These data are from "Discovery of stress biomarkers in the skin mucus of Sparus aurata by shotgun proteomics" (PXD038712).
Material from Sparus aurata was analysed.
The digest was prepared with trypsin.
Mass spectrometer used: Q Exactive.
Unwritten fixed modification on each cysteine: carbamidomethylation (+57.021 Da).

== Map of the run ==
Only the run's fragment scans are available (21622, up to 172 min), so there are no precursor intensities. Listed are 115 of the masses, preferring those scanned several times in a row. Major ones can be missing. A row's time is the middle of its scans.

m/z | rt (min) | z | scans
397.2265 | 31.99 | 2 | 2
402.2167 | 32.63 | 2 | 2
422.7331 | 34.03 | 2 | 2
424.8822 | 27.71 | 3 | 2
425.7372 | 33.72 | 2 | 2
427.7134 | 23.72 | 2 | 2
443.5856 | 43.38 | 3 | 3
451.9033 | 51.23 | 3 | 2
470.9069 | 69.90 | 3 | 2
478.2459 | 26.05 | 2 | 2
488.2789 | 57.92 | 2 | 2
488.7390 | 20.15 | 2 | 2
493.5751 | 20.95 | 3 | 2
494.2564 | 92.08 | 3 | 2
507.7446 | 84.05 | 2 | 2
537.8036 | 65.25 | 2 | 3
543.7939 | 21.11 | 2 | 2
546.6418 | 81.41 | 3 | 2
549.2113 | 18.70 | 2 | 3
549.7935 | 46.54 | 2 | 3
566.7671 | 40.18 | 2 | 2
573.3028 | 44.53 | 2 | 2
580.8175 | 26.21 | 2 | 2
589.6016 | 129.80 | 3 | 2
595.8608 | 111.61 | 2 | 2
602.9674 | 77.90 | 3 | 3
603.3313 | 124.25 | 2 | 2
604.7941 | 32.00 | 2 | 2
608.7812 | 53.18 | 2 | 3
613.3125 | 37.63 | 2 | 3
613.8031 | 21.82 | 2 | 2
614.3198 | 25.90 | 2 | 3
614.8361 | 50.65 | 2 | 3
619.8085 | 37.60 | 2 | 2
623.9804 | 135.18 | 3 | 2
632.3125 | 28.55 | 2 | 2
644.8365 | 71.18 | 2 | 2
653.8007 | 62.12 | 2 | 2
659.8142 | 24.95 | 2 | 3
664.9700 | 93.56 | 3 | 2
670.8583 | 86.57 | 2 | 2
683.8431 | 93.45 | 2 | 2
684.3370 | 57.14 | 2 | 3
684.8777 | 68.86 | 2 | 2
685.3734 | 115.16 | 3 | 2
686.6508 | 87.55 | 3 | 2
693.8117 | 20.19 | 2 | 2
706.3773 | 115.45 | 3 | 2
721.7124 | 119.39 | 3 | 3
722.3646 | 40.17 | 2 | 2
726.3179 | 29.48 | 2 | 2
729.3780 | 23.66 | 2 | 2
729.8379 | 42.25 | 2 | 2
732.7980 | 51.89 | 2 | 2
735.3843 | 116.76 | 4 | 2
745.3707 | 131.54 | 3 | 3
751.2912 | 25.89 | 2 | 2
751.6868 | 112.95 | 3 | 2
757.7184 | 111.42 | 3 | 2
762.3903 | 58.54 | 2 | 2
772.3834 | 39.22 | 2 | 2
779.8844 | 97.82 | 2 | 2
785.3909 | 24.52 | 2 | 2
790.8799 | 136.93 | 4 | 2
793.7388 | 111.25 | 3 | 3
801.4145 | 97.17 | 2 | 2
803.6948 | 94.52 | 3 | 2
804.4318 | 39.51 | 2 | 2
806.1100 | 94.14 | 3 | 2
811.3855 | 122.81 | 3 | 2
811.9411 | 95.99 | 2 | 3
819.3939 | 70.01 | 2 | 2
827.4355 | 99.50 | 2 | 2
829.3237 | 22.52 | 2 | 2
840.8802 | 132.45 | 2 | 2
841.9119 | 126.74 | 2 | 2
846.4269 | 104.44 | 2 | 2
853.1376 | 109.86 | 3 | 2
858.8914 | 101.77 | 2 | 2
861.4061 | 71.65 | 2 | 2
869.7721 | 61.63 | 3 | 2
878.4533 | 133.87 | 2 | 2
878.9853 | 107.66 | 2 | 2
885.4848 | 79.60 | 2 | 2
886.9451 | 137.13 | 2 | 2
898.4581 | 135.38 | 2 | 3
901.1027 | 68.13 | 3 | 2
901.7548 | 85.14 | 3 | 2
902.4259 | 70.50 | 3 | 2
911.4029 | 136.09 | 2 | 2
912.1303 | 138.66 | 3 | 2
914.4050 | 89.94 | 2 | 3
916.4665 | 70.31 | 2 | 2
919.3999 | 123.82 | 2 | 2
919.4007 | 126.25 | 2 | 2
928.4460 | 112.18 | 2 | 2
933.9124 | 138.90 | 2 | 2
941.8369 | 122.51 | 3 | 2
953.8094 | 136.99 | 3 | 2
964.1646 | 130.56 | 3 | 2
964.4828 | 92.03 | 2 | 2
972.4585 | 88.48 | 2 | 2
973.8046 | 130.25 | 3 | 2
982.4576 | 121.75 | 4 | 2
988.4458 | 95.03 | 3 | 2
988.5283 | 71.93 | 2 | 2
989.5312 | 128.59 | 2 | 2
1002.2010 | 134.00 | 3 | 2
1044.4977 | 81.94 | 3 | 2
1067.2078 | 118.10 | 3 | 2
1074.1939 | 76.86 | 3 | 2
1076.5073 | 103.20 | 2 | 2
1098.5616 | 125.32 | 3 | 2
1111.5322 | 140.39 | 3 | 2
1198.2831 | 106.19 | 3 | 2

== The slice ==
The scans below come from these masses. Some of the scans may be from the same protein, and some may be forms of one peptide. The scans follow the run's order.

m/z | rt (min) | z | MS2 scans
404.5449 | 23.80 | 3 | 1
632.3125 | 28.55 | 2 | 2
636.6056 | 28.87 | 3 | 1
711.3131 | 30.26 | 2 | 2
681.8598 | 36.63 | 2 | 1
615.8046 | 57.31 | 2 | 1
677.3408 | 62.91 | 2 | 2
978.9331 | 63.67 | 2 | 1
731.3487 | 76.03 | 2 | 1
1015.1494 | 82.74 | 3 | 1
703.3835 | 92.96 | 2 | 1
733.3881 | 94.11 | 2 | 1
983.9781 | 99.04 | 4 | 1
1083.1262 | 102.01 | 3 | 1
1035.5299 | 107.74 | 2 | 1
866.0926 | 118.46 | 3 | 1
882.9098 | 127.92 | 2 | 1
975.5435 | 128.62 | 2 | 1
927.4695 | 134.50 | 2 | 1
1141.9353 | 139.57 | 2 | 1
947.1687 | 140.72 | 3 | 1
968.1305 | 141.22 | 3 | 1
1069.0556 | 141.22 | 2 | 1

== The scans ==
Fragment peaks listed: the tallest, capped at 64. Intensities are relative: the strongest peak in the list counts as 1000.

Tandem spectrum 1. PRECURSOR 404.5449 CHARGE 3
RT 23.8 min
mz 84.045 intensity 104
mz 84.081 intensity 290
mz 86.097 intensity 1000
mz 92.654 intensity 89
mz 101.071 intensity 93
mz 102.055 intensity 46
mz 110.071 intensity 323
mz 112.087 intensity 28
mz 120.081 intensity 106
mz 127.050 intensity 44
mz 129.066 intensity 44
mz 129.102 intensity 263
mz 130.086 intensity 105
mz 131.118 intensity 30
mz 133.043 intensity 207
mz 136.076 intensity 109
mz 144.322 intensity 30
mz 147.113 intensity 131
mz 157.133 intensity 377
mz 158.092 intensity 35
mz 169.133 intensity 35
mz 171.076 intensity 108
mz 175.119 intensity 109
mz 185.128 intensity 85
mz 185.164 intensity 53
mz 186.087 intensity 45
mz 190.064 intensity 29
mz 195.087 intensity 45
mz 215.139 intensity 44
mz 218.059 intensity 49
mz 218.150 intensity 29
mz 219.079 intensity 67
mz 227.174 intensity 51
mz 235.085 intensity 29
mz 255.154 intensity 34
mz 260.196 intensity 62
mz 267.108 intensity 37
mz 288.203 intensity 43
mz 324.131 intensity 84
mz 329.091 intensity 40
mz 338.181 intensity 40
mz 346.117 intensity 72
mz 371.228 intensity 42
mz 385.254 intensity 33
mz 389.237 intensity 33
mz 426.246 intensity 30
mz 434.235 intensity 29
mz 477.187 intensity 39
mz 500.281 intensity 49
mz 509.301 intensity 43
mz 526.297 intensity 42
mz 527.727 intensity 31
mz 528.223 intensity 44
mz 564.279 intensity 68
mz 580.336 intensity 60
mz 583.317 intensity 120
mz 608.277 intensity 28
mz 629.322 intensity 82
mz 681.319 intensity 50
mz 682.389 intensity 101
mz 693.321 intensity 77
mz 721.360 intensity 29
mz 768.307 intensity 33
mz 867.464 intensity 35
Top candidate: ALCGQVGHEIK
Assignment confidence: confident, 99%
Protein: 5'-3' exoribonuclease (XRN2, A0A671WZZ8)
Annotation: 84.045 [imm. E-H2O], 84.081 [imm. K-NH3], 86.097 [imm. L/I], 101.071 [imm. Q], 102.055 [imm. E], 110.071 [imm. H], 129.102 [y1-H2O], 130.086 [y1-NH3], 133.043 [imm. C(cam)], 147.113 [y1], 157.133 [a2], 158.092 [internal-GQ-CO], 185.128 [b2], 186.087 [internal-GQ], 190.064 [internal-CG-CO], 195.087 [internal-GH], 218.059 [internal-CG], 260.196 [y2], 267.108 [internal-HE], 324.131 [internal-GHE], 346.117 [internal-CGQ], 371.228 [y3-H2O], 389.237 [y3], 434.235 [y8 2+], 526.297 [y4], 583.317 [y5], 682.389 [y6], 867.464 [y8]

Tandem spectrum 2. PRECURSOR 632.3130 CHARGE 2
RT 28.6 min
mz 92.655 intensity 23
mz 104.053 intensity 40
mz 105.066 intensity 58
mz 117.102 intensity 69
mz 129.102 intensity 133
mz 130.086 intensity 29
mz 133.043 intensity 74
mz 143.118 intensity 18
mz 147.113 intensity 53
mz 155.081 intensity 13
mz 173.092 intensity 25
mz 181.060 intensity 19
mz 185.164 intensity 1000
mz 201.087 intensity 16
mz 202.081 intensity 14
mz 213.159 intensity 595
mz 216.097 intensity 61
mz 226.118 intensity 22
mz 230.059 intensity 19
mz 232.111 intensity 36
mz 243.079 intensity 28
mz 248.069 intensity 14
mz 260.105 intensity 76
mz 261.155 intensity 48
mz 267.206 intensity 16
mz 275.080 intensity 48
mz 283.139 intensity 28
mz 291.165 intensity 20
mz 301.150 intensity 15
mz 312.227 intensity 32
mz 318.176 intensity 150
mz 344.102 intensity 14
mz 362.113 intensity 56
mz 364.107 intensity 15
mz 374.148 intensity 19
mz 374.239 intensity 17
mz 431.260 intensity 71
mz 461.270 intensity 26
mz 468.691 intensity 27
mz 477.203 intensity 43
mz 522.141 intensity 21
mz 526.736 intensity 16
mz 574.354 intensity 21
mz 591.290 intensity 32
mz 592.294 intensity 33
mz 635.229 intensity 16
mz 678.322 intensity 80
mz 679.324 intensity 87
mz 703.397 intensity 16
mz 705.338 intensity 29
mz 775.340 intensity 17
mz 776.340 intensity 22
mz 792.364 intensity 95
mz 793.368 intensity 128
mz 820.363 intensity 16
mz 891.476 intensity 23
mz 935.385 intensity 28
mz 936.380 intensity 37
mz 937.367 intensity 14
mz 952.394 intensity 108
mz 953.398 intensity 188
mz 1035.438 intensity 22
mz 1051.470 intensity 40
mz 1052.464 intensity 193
Top candidate: VIVCNSCIGNK
Assignment confidence: confident, 99%
Protein: Galectin (LOC115597236, A0A671TPT3)
Annotation: 129.102 [y1-H2O], 130.086 [y1-NH3], 133.043 [imm. C(cam)], 147.113 [y1], 185.164 [a2], 202.081 [internal-NS], 213.159 [b2], 230.059 [internal-SC-H2O], 232.111 [internal-VC-CO], 248.069 [internal-SC], 260.105 [internal-VC], 261.155 [y2], 275.080 [internal-CN], 301.150 [y3-NH3], 312.227 [b3], 318.176 [y3], 344.102 [internal-CNS-H2O], 362.113 [internal-CNS], 374.148 [internal-VCN], 431.260 [y4], 522.141 [internal-CNSC], 591.290 [y5], 678.322 [y6], 775.340 [y7-NH3], 792.364 [y7], 952.394 [y8], 1051.470 [y9]

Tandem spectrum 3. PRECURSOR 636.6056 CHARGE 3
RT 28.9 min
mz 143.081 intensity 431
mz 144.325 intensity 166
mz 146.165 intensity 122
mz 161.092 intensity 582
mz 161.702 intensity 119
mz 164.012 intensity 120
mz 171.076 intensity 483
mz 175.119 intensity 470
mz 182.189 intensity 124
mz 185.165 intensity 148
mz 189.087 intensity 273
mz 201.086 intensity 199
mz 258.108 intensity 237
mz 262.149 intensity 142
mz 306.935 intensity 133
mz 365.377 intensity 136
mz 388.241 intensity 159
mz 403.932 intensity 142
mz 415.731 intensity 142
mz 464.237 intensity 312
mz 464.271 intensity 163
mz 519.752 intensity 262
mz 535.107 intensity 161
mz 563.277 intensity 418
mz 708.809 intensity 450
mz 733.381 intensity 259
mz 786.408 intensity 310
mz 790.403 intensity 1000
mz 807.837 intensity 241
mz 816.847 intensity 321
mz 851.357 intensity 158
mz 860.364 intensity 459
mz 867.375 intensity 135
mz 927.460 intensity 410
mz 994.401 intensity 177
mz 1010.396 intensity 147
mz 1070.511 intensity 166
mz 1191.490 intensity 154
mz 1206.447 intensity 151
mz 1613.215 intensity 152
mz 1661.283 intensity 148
Top candidate: STSSEDMDQHGGLSVSDR
Assignment confidence: fairly confident, 90%
Protein: LIM domain and actin-binding protein 1-like (LOC115584052, A0A671YEX2)
Annotation: 161.092 [a2], 171.076 [b2-H2O], 175.119 [y1], 189.087 [b2], 258.108 [b3-H2O], 464.237 [y9 2+], 519.752 [y10-NH3 2+], 563.277 [y5], 708.809 [y13 2+], 733.381 [y7], 790.403 [y8], 807.837 [y15-H2O 2+], 816.847 [y15 2+], 851.357 [y16-H2O 2+], 860.364 [y16 2+], 927.460 [y9]

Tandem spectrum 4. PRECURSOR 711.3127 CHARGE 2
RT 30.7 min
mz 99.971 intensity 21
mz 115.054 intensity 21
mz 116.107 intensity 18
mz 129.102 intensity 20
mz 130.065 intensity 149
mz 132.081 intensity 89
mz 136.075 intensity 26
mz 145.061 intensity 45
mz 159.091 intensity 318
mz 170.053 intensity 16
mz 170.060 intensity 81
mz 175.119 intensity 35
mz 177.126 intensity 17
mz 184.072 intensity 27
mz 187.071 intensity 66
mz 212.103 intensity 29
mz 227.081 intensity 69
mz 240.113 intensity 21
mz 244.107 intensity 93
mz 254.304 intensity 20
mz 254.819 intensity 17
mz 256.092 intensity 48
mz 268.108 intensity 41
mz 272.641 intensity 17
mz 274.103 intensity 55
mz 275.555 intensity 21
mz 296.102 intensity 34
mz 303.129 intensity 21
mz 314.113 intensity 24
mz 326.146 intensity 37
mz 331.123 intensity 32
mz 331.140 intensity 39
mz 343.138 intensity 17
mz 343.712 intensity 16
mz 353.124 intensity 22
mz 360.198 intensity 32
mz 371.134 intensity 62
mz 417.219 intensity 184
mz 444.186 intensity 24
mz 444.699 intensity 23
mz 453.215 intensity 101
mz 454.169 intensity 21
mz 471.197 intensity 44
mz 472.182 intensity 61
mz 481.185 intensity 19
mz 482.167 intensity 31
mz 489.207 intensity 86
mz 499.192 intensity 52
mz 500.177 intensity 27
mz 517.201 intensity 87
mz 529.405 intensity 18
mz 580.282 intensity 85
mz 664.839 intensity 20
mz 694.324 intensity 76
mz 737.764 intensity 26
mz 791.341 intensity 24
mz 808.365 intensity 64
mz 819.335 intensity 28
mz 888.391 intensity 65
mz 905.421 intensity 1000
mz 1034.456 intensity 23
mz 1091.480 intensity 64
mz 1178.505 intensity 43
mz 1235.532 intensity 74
Top candidate: WGSGEPNNYGGQR
Assignment confidence: confident, 99%
Protein: Galactose-specific lectin nattectin-like (LOC115585363, A0A671YZV5)
Annotation: 136.075 [imm. Y], 145.061 [internal-GS], 159.091 [imm. W], 175.119 [y1], 187.071 [internal-GE], 212.103 [internal-PN], 244.107 [b2], 256.092 [internal-SGE-H2O], 274.103 [internal-SGE], 326.146 [internal-PNN], 331.123 [internal-GSGE], 331.140 [b3], 360.198 [y3], 417.219 [y4], 444.699 [y8-NH3 2+], 453.215 [y8 2+], 489.207 [a5], 499.192 [b5-H2O], 517.201 [b5], 580.282 [y5], 694.324 [y6], 791.341 [y7-NH3], 808.365 [y7], 888.391 [y8-NH3], 905.421 [y8], 1034.456 [y9], 1091.480 [y10], 1178.505 [y11], 1235.532 [y12]

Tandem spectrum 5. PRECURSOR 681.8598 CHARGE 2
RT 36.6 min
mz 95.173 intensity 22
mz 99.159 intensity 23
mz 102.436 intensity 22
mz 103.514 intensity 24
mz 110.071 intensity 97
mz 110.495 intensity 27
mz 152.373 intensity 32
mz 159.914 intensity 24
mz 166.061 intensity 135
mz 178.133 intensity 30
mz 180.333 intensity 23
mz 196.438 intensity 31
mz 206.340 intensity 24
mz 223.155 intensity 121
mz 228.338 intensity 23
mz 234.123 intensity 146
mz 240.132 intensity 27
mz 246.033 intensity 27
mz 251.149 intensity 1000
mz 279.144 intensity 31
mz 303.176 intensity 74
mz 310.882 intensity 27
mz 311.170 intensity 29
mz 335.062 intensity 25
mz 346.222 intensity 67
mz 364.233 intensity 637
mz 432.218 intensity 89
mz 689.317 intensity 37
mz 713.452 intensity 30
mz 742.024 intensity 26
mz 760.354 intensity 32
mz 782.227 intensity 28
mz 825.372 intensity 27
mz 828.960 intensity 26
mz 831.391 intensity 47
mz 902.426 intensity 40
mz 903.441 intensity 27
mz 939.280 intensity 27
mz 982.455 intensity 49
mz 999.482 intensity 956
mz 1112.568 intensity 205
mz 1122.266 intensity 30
Top candidate: IHLQFTEFAEK
Assignment confidence: doubtful, 35%
Protein: Cytochrome P450 2J6-like (LOC115591998, A0A671VZ68), if the peptide is right
Annotation: 110.071 [imm. H], 223.155 [a2], 251.149 [b2], 346.222 [b3-H2O], 364.233 [b3], 982.455 [y8-NH3], 999.482 [y8], 1112.568 [y9]

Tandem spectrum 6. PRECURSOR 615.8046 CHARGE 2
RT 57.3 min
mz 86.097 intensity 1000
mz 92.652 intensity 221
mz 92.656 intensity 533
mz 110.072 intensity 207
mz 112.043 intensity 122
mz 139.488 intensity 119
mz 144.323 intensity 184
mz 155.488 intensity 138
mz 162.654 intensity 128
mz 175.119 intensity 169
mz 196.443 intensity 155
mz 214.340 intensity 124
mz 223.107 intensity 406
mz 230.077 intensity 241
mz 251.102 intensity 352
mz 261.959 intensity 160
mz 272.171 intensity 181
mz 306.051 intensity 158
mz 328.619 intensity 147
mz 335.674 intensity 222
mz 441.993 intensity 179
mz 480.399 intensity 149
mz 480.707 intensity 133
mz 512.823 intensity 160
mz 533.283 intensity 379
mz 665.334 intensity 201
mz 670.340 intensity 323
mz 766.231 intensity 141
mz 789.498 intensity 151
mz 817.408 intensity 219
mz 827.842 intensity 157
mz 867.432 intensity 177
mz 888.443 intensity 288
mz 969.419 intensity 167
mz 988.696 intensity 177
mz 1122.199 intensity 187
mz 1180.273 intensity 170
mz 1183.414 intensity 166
Top candidate: GGDIAFHFNPR
Assignment confidence: confident, 99%
Protein: a variant or close relative of Galectin (LOC115597236, A0A671TPT3)
Annotation: 86.097 [imm. L/I], 110.072 [imm. H], 175.119 [y1], 230.077 [b3], 272.171 [y2], 335.674 [y5 2+], 533.283 [y4], 670.340 [y5], 817.408 [y6], 888.443 [y7]

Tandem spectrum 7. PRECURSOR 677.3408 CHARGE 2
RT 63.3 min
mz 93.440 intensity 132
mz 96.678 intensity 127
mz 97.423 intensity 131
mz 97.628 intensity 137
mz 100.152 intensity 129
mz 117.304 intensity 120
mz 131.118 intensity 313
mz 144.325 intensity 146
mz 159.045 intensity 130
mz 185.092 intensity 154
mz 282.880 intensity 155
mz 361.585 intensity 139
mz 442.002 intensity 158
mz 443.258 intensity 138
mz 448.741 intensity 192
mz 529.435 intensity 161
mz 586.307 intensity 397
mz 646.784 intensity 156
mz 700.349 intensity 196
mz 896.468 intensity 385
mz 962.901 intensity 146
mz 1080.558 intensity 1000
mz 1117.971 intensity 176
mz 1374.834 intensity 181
Top candidate: LCPSPVNPGWAR
Assignment confidence: fairly confident, 90%
Protein: Galactose-specific lectin nattectin-like (LOC115584950, A0A671U3V0)
Annotation: 185.092 [internal-PS], 448.741 [y8 2+], 586.307 [y5], 700.349 [y6], 896.468 [y8], 1080.558 [y10]

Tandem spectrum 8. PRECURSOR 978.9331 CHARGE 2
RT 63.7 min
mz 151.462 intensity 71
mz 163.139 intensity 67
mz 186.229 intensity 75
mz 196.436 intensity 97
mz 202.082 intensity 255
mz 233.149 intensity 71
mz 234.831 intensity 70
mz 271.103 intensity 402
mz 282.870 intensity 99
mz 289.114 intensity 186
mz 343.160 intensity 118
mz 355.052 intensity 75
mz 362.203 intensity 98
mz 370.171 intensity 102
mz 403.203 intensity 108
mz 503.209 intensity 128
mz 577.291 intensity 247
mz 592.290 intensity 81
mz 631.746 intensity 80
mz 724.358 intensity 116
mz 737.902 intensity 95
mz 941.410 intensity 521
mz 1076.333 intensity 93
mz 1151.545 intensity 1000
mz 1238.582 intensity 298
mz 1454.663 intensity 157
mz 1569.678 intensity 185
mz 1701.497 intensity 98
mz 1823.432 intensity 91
Top candidate: SNSVDDTSPIGCFSQQSK
Assignment confidence: confident, 99%
Protein: Plakophilin 1b (PKP1, A0A671YUV4)
Annotation: 202.082 [b2], 271.103 [b3-H2O], 289.114 [b3], 362.203 [y3], 370.171 [b4-H2O], 503.209 [b5], 577.291 [y5], 724.358 [y6], 941.410 [y8], 1151.545 [y10], 1238.582 [y11], 1454.663 [y13], 1569.678 [y14]

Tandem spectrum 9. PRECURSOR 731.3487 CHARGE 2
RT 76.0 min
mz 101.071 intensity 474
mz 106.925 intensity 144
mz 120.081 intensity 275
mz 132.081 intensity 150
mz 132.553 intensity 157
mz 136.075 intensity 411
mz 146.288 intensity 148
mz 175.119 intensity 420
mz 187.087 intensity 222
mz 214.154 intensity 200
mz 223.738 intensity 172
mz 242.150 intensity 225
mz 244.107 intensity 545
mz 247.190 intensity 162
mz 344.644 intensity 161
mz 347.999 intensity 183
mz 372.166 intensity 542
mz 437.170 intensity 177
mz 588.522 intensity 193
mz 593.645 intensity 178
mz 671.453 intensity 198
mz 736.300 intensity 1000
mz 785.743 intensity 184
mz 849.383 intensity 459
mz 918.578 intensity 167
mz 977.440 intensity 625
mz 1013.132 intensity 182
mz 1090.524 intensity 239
Top candidate: GWQIQIGCQTDR
Assignment confidence: confident, 99%
Protein: Si:ch211-210b2.2 (LOC115569421, A0A671TIB5)
Annotation: 101.071 [imm. Q], 175.119 [y1], 214.154 [internal-QI-CO], 242.150 [internal-QI], 244.107 [b2], 372.166 [b3], 736.300 [y6], 849.383 [y7], 977.440 [y8], 1090.524 [y9]

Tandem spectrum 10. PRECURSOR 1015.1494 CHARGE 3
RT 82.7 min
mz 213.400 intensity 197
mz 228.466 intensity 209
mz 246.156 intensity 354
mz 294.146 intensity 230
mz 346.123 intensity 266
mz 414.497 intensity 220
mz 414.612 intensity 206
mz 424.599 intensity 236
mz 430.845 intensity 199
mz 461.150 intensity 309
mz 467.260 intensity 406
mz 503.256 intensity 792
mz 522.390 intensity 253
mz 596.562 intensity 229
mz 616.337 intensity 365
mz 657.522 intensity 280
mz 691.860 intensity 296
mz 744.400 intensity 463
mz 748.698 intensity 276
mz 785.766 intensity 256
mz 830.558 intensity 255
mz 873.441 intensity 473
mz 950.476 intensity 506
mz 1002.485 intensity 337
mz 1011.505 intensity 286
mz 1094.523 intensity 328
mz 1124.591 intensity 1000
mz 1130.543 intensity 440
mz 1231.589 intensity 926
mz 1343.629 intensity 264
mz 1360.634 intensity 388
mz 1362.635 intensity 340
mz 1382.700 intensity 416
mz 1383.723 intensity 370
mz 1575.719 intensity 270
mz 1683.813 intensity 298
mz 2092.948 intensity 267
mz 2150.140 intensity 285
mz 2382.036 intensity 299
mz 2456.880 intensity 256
Top candidate: KEPQIQSEAISEEDVETQEEQIEQAR
Assignment confidence: fairly confident, 90%
Protein: LIM domain and actin-binding protein 1-like (LOC115584052, A0A671YEX2)
Annotation: 246.156 [y2], 346.123 [internal-SEE], 461.150 [internal-SEED], 467.260 [internal-PQIQ], 503.256 [y4], 616.337 [y5], 744.400 [y6], 873.441 [y7], 1002.485 [y8], 1011.505 [b9], 1124.591 [b10], 1130.543 [y9], 1231.589 [y10], 1360.634 [y11], 1683.813 [b15]

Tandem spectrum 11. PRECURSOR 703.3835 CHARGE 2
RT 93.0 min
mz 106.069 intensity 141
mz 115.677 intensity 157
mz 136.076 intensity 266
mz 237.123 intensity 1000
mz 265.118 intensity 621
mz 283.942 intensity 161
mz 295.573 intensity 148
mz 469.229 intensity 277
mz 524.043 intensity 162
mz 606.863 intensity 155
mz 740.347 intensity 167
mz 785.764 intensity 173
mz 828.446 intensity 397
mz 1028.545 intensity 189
Top candidate: TYISLPEEIVNK
Assignment confidence: fairly confident, 90%
Protein: Si:ch211-210b2.2 (LOC115569421, A0A671TIB5)
Annotation: 136.076 [imm. Y], 237.123 [a2], 265.118 [b2], 469.229 [internal-LPEE], 828.446 [y7], 1028.545 [y9]

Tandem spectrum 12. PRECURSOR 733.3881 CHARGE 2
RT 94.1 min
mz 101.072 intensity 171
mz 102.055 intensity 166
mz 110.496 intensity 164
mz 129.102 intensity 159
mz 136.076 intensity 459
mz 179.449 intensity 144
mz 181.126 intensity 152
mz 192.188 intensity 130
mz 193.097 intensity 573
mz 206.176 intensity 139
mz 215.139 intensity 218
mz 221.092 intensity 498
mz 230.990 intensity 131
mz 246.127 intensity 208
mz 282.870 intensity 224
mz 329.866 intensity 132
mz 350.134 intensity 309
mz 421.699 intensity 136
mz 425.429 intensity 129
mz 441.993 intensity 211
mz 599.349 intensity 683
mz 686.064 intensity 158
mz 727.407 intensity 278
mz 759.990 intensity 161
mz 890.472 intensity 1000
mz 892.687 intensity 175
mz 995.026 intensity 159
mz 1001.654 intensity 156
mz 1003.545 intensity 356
Top candidate: GYELLYQPEVVR
Assignment confidence: confident, 99%
Protein: Catenin delta 1 (CTNND1, A0A671YXH2)
Annotation: 101.072 [imm. Q], 102.055 [imm. E], 136.076 [imm. Y], 193.097 [a2], 221.092 [b2], 350.134 [b3], 599.349 [y5], 727.407 [y6], 890.472 [y7]

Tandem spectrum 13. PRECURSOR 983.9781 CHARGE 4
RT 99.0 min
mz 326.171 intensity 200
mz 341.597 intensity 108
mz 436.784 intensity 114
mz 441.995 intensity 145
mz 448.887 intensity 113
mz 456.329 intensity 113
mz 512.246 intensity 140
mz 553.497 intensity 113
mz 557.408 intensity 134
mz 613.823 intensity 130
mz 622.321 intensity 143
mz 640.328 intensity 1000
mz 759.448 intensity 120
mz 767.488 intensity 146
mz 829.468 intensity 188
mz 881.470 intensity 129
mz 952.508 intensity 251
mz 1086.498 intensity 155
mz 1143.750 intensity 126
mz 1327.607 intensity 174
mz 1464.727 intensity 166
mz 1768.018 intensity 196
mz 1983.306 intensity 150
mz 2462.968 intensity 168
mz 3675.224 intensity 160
Top candidate: unidentified

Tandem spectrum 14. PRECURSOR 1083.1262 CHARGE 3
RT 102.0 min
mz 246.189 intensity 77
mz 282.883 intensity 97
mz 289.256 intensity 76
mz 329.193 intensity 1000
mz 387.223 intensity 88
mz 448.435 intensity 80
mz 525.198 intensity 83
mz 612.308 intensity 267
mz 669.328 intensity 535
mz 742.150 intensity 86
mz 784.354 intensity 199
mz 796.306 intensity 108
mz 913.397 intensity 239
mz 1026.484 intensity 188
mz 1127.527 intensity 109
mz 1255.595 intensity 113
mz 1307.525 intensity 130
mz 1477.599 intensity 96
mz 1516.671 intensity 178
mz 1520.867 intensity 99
Top candidate: VCGYNAMGDGYETDVVTCQTLEDGPGEPGR
Assignment confidence: fairly confident, 90%
Protein: Integrin beta (ITGB4, A0A671XA95)
Annotation: 329.193 [y3], 612.308 [y6], 669.328 [y7], 784.354 [y8], 796.306 [b7], 913.397 [y9], 1026.484 [y10], 1127.527 [y11], 1255.595 [y12], 1516.671 [y14]

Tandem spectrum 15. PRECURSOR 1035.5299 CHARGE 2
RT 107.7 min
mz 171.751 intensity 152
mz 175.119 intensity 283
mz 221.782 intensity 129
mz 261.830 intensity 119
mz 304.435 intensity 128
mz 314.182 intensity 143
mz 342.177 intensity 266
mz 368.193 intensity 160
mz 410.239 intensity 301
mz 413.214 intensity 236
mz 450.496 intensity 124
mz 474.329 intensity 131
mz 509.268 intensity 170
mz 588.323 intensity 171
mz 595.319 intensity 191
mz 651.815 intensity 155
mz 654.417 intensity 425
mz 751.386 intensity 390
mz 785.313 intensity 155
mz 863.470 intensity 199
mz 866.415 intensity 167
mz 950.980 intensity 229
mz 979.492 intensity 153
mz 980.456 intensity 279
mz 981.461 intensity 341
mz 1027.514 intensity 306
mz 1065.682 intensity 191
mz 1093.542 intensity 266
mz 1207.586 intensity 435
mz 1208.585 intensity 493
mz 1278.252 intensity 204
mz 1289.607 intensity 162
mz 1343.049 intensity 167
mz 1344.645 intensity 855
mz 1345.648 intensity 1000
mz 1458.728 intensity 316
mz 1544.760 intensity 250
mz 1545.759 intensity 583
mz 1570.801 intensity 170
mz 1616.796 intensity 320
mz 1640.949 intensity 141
Top candidate: LGGNLASIHNINDYNWIR
Assignment confidence: confident, 98%
Protein: Galactose-specific lectin nattectin-like (LOC115585363, A0A671YZV5)
Annotation: 175.119 [y1], 314.182 [a4], 342.177 [b4], 509.268 [b6-NH3], 588.323 [y4], 595.319 [b7-H2O], 751.386 [y5], 863.470 [b9], 866.415 [y6], 980.456 [y7], 981.461 [y7 iso1], 1093.542 [y8], 1207.586 [y9], 1208.585 [y9 iso1], 1344.645 [y10], 1345.648 [y10 iso1], 1544.760 [y12]

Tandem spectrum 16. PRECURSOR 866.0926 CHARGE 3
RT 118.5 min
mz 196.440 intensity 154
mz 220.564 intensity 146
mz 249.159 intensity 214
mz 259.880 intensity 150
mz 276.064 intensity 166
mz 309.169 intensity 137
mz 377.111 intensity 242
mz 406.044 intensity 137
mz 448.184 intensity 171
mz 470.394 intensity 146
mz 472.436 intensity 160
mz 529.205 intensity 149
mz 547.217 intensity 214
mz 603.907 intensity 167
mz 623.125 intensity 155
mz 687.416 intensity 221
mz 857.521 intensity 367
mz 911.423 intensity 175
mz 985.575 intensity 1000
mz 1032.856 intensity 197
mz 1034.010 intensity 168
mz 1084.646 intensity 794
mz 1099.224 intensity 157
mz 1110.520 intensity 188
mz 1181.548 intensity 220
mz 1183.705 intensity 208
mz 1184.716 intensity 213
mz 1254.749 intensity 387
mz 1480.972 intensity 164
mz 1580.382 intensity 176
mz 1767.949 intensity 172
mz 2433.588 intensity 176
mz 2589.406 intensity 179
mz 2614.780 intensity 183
Top candidate: unknown

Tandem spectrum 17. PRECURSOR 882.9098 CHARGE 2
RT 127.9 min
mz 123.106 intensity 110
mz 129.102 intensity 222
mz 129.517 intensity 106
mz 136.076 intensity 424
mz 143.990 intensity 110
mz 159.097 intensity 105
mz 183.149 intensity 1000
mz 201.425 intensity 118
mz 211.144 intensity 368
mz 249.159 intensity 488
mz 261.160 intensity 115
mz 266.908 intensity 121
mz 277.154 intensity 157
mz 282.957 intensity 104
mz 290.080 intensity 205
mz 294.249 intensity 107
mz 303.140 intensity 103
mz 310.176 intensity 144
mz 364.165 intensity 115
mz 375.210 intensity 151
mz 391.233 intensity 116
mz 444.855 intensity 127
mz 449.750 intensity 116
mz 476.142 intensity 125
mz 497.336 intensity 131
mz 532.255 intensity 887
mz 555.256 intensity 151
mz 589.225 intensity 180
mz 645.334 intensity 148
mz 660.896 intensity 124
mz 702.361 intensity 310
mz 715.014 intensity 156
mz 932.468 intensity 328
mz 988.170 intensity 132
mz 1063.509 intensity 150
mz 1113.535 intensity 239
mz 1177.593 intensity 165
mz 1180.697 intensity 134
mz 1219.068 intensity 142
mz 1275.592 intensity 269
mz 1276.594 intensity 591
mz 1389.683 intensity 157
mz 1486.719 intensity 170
Top candidate: ADCEILMMVGLPACGK
Assignment confidence: confident, 99%
Protein: Heterogeneous nuclear ribonucleoprotein U like 1 (HNRNPUL1, A0A671XLI7)
Annotation: 129.102 [y1-H2O], 364.165 [y3], 476.142 [b4], 532.255 [y5], 589.225 [b5], 645.334 [y6], 702.361 [y7], 932.468 [y9], 1063.509 [y10]

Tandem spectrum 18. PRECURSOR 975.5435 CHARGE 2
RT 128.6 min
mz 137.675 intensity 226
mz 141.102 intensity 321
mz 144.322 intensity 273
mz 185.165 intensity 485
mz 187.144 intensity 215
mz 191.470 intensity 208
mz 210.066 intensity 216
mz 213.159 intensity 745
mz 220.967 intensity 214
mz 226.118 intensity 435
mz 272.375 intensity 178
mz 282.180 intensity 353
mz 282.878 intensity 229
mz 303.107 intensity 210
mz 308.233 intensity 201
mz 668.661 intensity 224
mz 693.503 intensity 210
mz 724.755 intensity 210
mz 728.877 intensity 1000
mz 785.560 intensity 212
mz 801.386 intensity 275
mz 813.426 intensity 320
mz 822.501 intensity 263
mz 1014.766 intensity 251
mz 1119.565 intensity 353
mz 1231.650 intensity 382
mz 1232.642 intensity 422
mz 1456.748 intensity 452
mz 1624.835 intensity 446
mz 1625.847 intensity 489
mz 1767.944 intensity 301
Top candidate: LVLPAPQISDAELEEVVK
Assignment confidence: tentative, 60%
Protein: Cell division cycle 5-like protein (CDC5L, A0A671VPG4), if the peptide is right
Annotation: 185.165 [a2], 213.159 [b2], 282.180 [internal-LPA], 308.233 [b3-H2O], 728.877 [y13 2+], 1456.748 [y13], 1624.835 [y15], 1625.847 [y15 iso1]

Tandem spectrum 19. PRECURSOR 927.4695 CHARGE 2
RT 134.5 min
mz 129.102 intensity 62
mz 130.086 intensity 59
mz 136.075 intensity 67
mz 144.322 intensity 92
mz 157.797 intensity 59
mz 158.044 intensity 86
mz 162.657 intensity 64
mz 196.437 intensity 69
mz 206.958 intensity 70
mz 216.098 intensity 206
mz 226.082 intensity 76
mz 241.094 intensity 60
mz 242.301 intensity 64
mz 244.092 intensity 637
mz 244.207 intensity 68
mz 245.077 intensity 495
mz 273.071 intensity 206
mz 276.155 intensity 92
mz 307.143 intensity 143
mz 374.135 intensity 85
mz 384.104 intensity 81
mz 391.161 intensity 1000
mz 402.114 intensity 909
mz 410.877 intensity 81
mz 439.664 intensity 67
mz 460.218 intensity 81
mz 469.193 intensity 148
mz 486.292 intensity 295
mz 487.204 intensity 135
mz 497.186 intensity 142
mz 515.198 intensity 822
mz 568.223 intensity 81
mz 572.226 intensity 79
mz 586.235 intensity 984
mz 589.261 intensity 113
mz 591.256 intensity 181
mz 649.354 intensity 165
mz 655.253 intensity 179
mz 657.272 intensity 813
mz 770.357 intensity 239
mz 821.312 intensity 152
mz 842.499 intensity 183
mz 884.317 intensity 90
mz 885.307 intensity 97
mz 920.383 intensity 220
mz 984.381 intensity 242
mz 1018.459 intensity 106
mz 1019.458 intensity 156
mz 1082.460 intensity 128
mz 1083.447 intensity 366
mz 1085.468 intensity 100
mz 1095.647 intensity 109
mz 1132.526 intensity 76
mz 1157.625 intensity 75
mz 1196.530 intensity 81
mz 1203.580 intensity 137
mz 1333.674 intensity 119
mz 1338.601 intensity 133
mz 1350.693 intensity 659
Top candidate: NEFIPTNFEIYPLEK
Assignment confidence: fairly confident, 90%
Protein: Insulin-degrading enzyme (IDE, A0A671UB15)
Annotation: 129.102 [y1-H2O], 130.086 [y1-NH3], 136.075 [imm. Y], 216.098 [a2], 226.082 [b2-H2O], 244.092 [b2], 276.155 [y2], 374.135 [b3-NH3], 391.161 [b3], 460.218 [internal-PTNF], 486.292 [y4], 589.261 [internal-PTNFE], 649.354 [y5], 1333.674 [y11-NH3], 1350.693 [y11]

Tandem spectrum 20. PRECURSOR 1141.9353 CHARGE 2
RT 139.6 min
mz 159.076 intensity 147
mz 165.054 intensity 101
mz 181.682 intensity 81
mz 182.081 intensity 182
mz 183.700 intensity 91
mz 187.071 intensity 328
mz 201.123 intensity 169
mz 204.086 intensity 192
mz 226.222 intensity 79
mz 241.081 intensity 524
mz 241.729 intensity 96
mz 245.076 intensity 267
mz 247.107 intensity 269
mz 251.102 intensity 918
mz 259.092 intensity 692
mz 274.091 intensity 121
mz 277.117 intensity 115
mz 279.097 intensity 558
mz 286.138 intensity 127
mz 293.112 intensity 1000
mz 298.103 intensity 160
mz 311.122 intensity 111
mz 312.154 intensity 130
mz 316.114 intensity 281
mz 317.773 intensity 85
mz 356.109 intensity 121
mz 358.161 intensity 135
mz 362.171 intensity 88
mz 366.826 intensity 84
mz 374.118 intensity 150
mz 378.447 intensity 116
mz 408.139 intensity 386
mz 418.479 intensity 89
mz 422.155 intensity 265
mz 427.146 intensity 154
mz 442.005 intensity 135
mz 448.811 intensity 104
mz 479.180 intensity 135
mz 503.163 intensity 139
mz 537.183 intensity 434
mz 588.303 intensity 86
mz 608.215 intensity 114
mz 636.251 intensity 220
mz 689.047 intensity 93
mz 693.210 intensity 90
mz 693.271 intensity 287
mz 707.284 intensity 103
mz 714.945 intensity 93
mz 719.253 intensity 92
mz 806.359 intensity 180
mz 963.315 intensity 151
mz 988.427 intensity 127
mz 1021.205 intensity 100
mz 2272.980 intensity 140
Top candidate: DYEEVGIDSFEEDEEGEEY
Assignment confidence: fairly confident, 90%
Protein: a variant or close relative of Tubulin alpha chain (LOC115577038, A0A671YW87)
Annotation: 159.076 [internal-EG-CO], 182.081 [y1], 187.071 [internal-EG], 241.081 [internal-EE-H2O], 245.076 [internal-ED], 251.102 [a2], 259.092 [internal-EE], 277.117 [internal-FE], 279.097 [b2], 286.138 [internal-EVG], 293.112 [y2-H2O], 298.103 [internal-EEG-H2O], 311.122 [y2], 316.114 [internal-EEG], 356.109 [internal-EED-H2O], 358.161 [internal-EEV], 374.118 [internal-EED], 408.139 [b3], 422.155 [y3-H2O], 479.180 [y4-H2O], 503.163 [internal-EEDE], 537.183 [b4], 608.215 [y5-H2O], 636.251 [b5], 693.271 [b6], 806.359 [b7]

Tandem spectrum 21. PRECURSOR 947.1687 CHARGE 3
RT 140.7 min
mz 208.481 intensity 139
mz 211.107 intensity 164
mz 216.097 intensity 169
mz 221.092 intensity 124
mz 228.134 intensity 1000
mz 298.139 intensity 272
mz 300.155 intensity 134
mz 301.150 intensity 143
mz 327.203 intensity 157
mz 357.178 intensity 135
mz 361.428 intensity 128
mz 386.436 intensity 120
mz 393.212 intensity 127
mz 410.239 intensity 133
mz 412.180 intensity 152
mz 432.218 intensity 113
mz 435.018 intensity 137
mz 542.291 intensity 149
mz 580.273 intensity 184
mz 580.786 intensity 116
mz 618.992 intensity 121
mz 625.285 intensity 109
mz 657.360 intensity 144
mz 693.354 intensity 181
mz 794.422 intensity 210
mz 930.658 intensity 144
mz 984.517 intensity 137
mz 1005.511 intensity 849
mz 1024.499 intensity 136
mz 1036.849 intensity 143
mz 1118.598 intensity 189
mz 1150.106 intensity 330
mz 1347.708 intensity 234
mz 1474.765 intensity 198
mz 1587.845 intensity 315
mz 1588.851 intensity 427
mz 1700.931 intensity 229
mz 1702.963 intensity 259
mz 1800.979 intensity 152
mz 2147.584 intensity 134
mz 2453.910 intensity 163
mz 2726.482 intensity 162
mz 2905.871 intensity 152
Top candidate: INVTNPAENSVIIQDLLPNHSYLFK
Assignment confidence: fairly confident, 90%
Protein: Integrin beta (ITGB4, A0A671XA95)
Annotation: 211.107 [b2-NH3], 216.097 [internal-TN], 228.134 [b2], 298.139 [internal-PAE], 301.150 [internal-NSV], 327.203 [b3], 357.178 [internal-IQD], 410.239 [b4-H2O], 412.180 [internal-NPAE], 542.291 [b5], 657.360 [y5], 693.354 [b7-NH3], 794.422 [y6], 1005.511 [y8], 1118.598 [y9], 1474.765 [y12], 1587.845 [y13], 1588.851 [y13 iso1], 1700.931 [y14]

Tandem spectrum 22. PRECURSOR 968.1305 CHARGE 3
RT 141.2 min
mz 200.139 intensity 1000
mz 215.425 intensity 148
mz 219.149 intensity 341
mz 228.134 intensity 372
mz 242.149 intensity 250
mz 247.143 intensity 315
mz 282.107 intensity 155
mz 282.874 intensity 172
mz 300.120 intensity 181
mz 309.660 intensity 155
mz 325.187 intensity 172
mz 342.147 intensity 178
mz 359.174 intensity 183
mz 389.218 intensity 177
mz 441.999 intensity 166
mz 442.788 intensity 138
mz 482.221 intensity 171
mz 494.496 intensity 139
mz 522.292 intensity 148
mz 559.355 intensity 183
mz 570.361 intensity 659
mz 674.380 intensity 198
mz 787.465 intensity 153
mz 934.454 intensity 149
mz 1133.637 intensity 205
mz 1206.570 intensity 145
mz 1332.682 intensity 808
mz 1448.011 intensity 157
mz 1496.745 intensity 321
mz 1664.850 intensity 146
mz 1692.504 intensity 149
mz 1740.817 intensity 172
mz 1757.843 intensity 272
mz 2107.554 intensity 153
Top candidate: NLMSSPDSSIIDFYPDDFAIDLNGKK
Assignment confidence: fairly confident, 90%
Protein: 5'-3' exoribonuclease (XRN2, A0A671WZZ8)
Annotation: 200.139 [a2], 228.134 [b2], 282.107 [internal-SPD-H2O], 300.120 [internal-SPD], 342.147 [b3-NH3], 359.174 [b3], 559.355 [y5], 674.380 [y6], 787.465 [y7], 1332.682 [y12], 1740.817 [y15-NH3], 1757.843 [y15]

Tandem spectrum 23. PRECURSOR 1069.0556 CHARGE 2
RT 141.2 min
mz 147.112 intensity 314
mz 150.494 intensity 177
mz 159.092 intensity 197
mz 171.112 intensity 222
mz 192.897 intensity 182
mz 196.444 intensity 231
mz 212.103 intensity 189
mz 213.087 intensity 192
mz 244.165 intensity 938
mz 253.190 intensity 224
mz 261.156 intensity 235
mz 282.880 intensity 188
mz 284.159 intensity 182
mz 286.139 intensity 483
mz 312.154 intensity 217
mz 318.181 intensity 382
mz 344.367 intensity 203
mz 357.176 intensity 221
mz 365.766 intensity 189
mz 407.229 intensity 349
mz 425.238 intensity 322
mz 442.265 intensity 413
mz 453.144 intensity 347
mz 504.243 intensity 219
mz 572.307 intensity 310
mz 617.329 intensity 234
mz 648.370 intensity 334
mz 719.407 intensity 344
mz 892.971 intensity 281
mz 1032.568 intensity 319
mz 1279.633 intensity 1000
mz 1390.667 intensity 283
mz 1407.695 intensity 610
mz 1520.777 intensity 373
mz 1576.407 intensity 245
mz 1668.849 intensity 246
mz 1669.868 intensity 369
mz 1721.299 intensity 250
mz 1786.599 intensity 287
Top candidate: LADGLFLQSCAEIAQLYPK
Assignment confidence: confident, 98%
Protein: Isocitrate dehydrogenase [NAD] subunit, mitochondrial (IDH3B, A0A671UD41)
Annotation: 147.112 [y1], 171.112 [internal-GL], 244.165 [y2], 286.139 [internal-DGL], 318.181 [internal-GLF], 357.176 [b4], 407.229 [y3], 617.329 [b6], 648.370 [y5], 719.407 [y6], 1032.568 [y9], 1279.633 [y11], 1390.667 [y12-NH3], 1407.695 [y12], 1520.777 [y13]

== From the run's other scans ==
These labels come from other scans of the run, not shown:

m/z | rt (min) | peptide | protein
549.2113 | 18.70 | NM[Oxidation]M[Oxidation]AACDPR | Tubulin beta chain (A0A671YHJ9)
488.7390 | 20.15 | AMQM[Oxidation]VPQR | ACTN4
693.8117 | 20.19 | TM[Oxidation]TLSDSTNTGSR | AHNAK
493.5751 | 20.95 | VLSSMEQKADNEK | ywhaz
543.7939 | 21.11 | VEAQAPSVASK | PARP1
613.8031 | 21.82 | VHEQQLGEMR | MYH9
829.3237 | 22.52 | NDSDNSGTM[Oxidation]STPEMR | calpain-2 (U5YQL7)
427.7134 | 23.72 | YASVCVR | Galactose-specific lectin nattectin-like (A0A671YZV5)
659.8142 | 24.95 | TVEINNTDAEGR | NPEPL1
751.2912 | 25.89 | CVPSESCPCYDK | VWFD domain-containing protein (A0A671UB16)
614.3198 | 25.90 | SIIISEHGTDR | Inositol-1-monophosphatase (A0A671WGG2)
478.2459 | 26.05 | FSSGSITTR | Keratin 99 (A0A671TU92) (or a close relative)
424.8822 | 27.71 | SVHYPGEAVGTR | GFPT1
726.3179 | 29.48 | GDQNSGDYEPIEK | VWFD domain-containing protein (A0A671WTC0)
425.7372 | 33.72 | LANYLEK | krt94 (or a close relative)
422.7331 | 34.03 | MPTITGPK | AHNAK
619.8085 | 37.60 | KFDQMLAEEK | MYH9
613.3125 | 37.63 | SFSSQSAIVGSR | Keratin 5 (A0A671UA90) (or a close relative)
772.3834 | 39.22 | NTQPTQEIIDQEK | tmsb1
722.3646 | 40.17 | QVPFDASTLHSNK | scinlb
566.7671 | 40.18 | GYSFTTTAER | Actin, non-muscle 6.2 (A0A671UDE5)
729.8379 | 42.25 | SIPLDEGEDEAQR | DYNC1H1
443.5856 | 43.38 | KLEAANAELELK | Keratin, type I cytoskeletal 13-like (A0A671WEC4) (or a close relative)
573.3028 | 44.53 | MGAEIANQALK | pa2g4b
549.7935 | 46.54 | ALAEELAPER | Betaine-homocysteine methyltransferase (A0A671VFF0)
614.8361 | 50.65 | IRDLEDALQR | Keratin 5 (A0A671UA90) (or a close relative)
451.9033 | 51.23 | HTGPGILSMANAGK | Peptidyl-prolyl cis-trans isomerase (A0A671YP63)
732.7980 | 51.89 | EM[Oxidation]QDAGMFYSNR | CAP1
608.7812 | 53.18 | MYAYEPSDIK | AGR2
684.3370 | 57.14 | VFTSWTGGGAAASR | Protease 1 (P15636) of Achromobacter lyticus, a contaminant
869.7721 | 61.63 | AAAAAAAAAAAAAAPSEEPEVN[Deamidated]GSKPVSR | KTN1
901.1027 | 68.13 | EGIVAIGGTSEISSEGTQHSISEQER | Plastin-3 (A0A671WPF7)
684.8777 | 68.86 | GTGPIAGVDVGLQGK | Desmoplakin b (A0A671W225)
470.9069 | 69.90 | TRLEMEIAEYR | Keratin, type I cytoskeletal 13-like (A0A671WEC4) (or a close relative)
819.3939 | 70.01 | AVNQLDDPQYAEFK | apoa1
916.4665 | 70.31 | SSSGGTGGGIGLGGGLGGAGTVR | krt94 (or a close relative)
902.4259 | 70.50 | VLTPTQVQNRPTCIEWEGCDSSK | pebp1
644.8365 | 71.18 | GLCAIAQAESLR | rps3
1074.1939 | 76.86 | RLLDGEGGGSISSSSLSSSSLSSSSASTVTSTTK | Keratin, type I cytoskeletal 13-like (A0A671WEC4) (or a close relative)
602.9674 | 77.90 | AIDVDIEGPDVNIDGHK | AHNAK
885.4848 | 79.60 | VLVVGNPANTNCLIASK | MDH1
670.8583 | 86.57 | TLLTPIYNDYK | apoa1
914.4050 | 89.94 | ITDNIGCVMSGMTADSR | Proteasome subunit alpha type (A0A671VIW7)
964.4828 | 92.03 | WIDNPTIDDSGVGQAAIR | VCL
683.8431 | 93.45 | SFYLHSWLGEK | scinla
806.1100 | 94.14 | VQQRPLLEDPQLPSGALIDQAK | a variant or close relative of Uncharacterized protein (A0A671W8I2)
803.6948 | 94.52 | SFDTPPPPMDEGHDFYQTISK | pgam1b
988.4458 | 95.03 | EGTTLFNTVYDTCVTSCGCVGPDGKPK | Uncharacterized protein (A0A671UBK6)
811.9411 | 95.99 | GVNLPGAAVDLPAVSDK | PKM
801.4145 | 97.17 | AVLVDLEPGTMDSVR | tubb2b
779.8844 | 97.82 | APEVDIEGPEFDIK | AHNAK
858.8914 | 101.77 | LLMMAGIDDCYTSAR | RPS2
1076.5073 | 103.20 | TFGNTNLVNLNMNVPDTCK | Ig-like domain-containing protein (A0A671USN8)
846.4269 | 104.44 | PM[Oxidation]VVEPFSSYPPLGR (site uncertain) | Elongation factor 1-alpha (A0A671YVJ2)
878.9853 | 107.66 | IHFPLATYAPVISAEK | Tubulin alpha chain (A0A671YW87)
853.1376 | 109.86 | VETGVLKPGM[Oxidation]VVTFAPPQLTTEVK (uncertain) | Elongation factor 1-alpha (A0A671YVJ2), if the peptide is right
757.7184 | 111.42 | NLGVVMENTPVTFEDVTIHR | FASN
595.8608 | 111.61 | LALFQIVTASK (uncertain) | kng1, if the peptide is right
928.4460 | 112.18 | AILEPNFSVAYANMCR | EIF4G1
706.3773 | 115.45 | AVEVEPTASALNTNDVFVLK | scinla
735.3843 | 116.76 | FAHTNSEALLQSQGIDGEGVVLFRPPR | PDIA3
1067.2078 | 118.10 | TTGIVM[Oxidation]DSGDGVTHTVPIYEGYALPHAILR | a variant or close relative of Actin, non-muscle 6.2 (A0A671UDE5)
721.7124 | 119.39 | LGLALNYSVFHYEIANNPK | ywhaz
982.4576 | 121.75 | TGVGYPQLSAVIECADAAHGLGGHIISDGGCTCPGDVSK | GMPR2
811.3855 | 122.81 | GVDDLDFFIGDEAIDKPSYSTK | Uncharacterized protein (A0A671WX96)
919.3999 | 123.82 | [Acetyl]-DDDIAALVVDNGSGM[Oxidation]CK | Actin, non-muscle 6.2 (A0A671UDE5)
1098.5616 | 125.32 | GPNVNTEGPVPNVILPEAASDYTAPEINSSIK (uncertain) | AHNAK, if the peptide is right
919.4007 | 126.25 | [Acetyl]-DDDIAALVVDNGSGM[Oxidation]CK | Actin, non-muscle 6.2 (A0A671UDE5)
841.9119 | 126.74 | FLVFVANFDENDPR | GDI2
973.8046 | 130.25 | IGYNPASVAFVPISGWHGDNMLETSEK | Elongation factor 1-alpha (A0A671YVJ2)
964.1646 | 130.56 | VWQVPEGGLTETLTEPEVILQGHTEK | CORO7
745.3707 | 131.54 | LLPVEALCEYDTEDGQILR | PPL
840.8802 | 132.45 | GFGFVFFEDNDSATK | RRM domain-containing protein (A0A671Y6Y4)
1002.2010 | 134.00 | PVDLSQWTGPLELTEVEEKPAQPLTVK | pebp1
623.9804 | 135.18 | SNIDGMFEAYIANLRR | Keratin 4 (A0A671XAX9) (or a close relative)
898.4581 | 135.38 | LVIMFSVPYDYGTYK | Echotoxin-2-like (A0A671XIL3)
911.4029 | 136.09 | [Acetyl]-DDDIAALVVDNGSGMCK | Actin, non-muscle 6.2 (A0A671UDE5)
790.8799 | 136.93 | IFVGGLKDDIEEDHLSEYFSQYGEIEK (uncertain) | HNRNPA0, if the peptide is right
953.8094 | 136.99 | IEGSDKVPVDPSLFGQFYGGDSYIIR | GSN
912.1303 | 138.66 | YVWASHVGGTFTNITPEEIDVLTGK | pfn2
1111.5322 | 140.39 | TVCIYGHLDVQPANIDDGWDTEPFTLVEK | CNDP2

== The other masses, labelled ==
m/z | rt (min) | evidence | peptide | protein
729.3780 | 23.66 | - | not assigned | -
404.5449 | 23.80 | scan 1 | ALCGQVGHEIK | XRN2
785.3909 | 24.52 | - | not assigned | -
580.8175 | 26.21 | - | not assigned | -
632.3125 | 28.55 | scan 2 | VIVCNSCIGNK | Galectin (A0A671TPT3)
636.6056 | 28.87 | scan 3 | STSSEDMDQHGGLSVSDR | LIM domain and actin-binding protein 1-like (A0A671YEX2)
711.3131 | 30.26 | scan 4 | WGSGEPNNYGGQR | Galactose-specific lectin nattectin-like (A0A671YZV5)
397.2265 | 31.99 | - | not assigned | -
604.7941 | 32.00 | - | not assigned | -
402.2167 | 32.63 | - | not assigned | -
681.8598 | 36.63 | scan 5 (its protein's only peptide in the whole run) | IHLQFTEFAEK (only a guess) | Cytochrome P450 2J6-like (A0A671VZ68), if the peptide is right (rests on one peptide)
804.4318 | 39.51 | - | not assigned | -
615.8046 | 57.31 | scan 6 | GGDIAFHFNPR | a variant or close relative of Galectin (A0A671TPT3)
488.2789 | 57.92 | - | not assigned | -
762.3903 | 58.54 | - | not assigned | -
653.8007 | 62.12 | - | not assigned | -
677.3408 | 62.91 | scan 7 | LCPSPVNPGWAR | Galactose-specific lectin nattectin-like (A0A671U3V0)
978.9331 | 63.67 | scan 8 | SNSVDDTSPIGCFSQQSK | PKP1
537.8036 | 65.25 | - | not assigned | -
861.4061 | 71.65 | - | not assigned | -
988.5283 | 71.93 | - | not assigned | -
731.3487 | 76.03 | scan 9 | GWQIQIGCQTDR | Si:ch211-210b2.2 (A0A671TIB5)
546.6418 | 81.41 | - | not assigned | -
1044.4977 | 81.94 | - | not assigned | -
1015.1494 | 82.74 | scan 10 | KEPQIQSEAISEEDVETQEEQIEQAR | LIM domain and actin-binding protein 1-like (A0A671YEX2)
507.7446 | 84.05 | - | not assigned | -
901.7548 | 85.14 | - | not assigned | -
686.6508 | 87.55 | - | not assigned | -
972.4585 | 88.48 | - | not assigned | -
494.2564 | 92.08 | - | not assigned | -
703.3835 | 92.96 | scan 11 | TYISLPEEIVNK | Si:ch211-210b2.2 (A0A671TIB5)
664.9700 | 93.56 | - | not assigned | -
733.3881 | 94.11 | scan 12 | GYELLYQPEVVR | CTNND1
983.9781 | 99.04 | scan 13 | not assigned | -
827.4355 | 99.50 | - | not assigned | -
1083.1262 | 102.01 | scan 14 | VCGYNAMGDGYETDVVTCQTLEDGPGEPGR | ITGB4
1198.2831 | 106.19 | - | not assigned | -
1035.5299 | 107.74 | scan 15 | LGGNLASIHNINDYNWIR | Galactose-specific lectin nattectin-like (A0A671YZV5)
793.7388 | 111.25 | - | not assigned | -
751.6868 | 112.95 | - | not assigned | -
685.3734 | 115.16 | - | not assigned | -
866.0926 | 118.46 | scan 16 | not assigned | -
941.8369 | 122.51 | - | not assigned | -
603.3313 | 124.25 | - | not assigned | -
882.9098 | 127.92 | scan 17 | ADCEILMMVGLPACGK | HNRNPUL1
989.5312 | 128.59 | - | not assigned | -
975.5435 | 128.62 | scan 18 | LVLPAPQISDAELEEVVK (uncertain) | CDC5L, if the peptide is right
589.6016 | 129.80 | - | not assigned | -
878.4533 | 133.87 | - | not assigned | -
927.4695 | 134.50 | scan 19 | NEFIPTNFEIYPLEK | IDE
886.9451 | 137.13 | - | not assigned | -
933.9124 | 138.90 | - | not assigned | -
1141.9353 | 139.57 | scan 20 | DYEEVGIDSFEEDEEGEEY | a variant or close relative of Tubulin alpha chain (A0A671YW87)
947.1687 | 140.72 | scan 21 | INVTNPAENSVIIQDLLPNHSYLFK | ITGB4
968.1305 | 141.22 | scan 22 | NLMSSPDSSIIDFYPDDFAIDLNGKK | XRN2
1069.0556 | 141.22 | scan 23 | LADGLFLQSCAEIAQLYPK | IDH3B

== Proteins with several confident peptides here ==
- Scans 1 and 22: 2 peptides of 5'-3' exoribonuclease (XRN2, A0A671WZZ8). These scans cover residues 264-274 and 628-653 of its 971 residues.
- Scans 2 and 6: 2 peptides of Galectin (LOC115597236, A0A671TPT3) or of its close relatives.
- Scans 3 and 10: 2 peptides of LIM domain and actin-binding protein 1-like (LOC115584052, A0A671YEX2). These scans cover residues 205-222 and 565-590 of its 668 residues.
- Scans 4 and 15: 2 peptides of Galactose-specific lectin nattectin-like (LOC115585363, A0A671YZV5). These scans cover residues 78-95 and 134-146 of its 176 residues.
- Scans 9 and 11: 2 peptides of Si:ch211-210b2.2 (LOC115569421, A0A671TIB5). These scans cover residues 562-585 of its 918 residues.
- Scans 14 and 21: 2 peptides of Integrin beta (ITGB4, A0A671XA95). These scans cover residues 1294-1323 and 1627-1651 of its 1874 residues.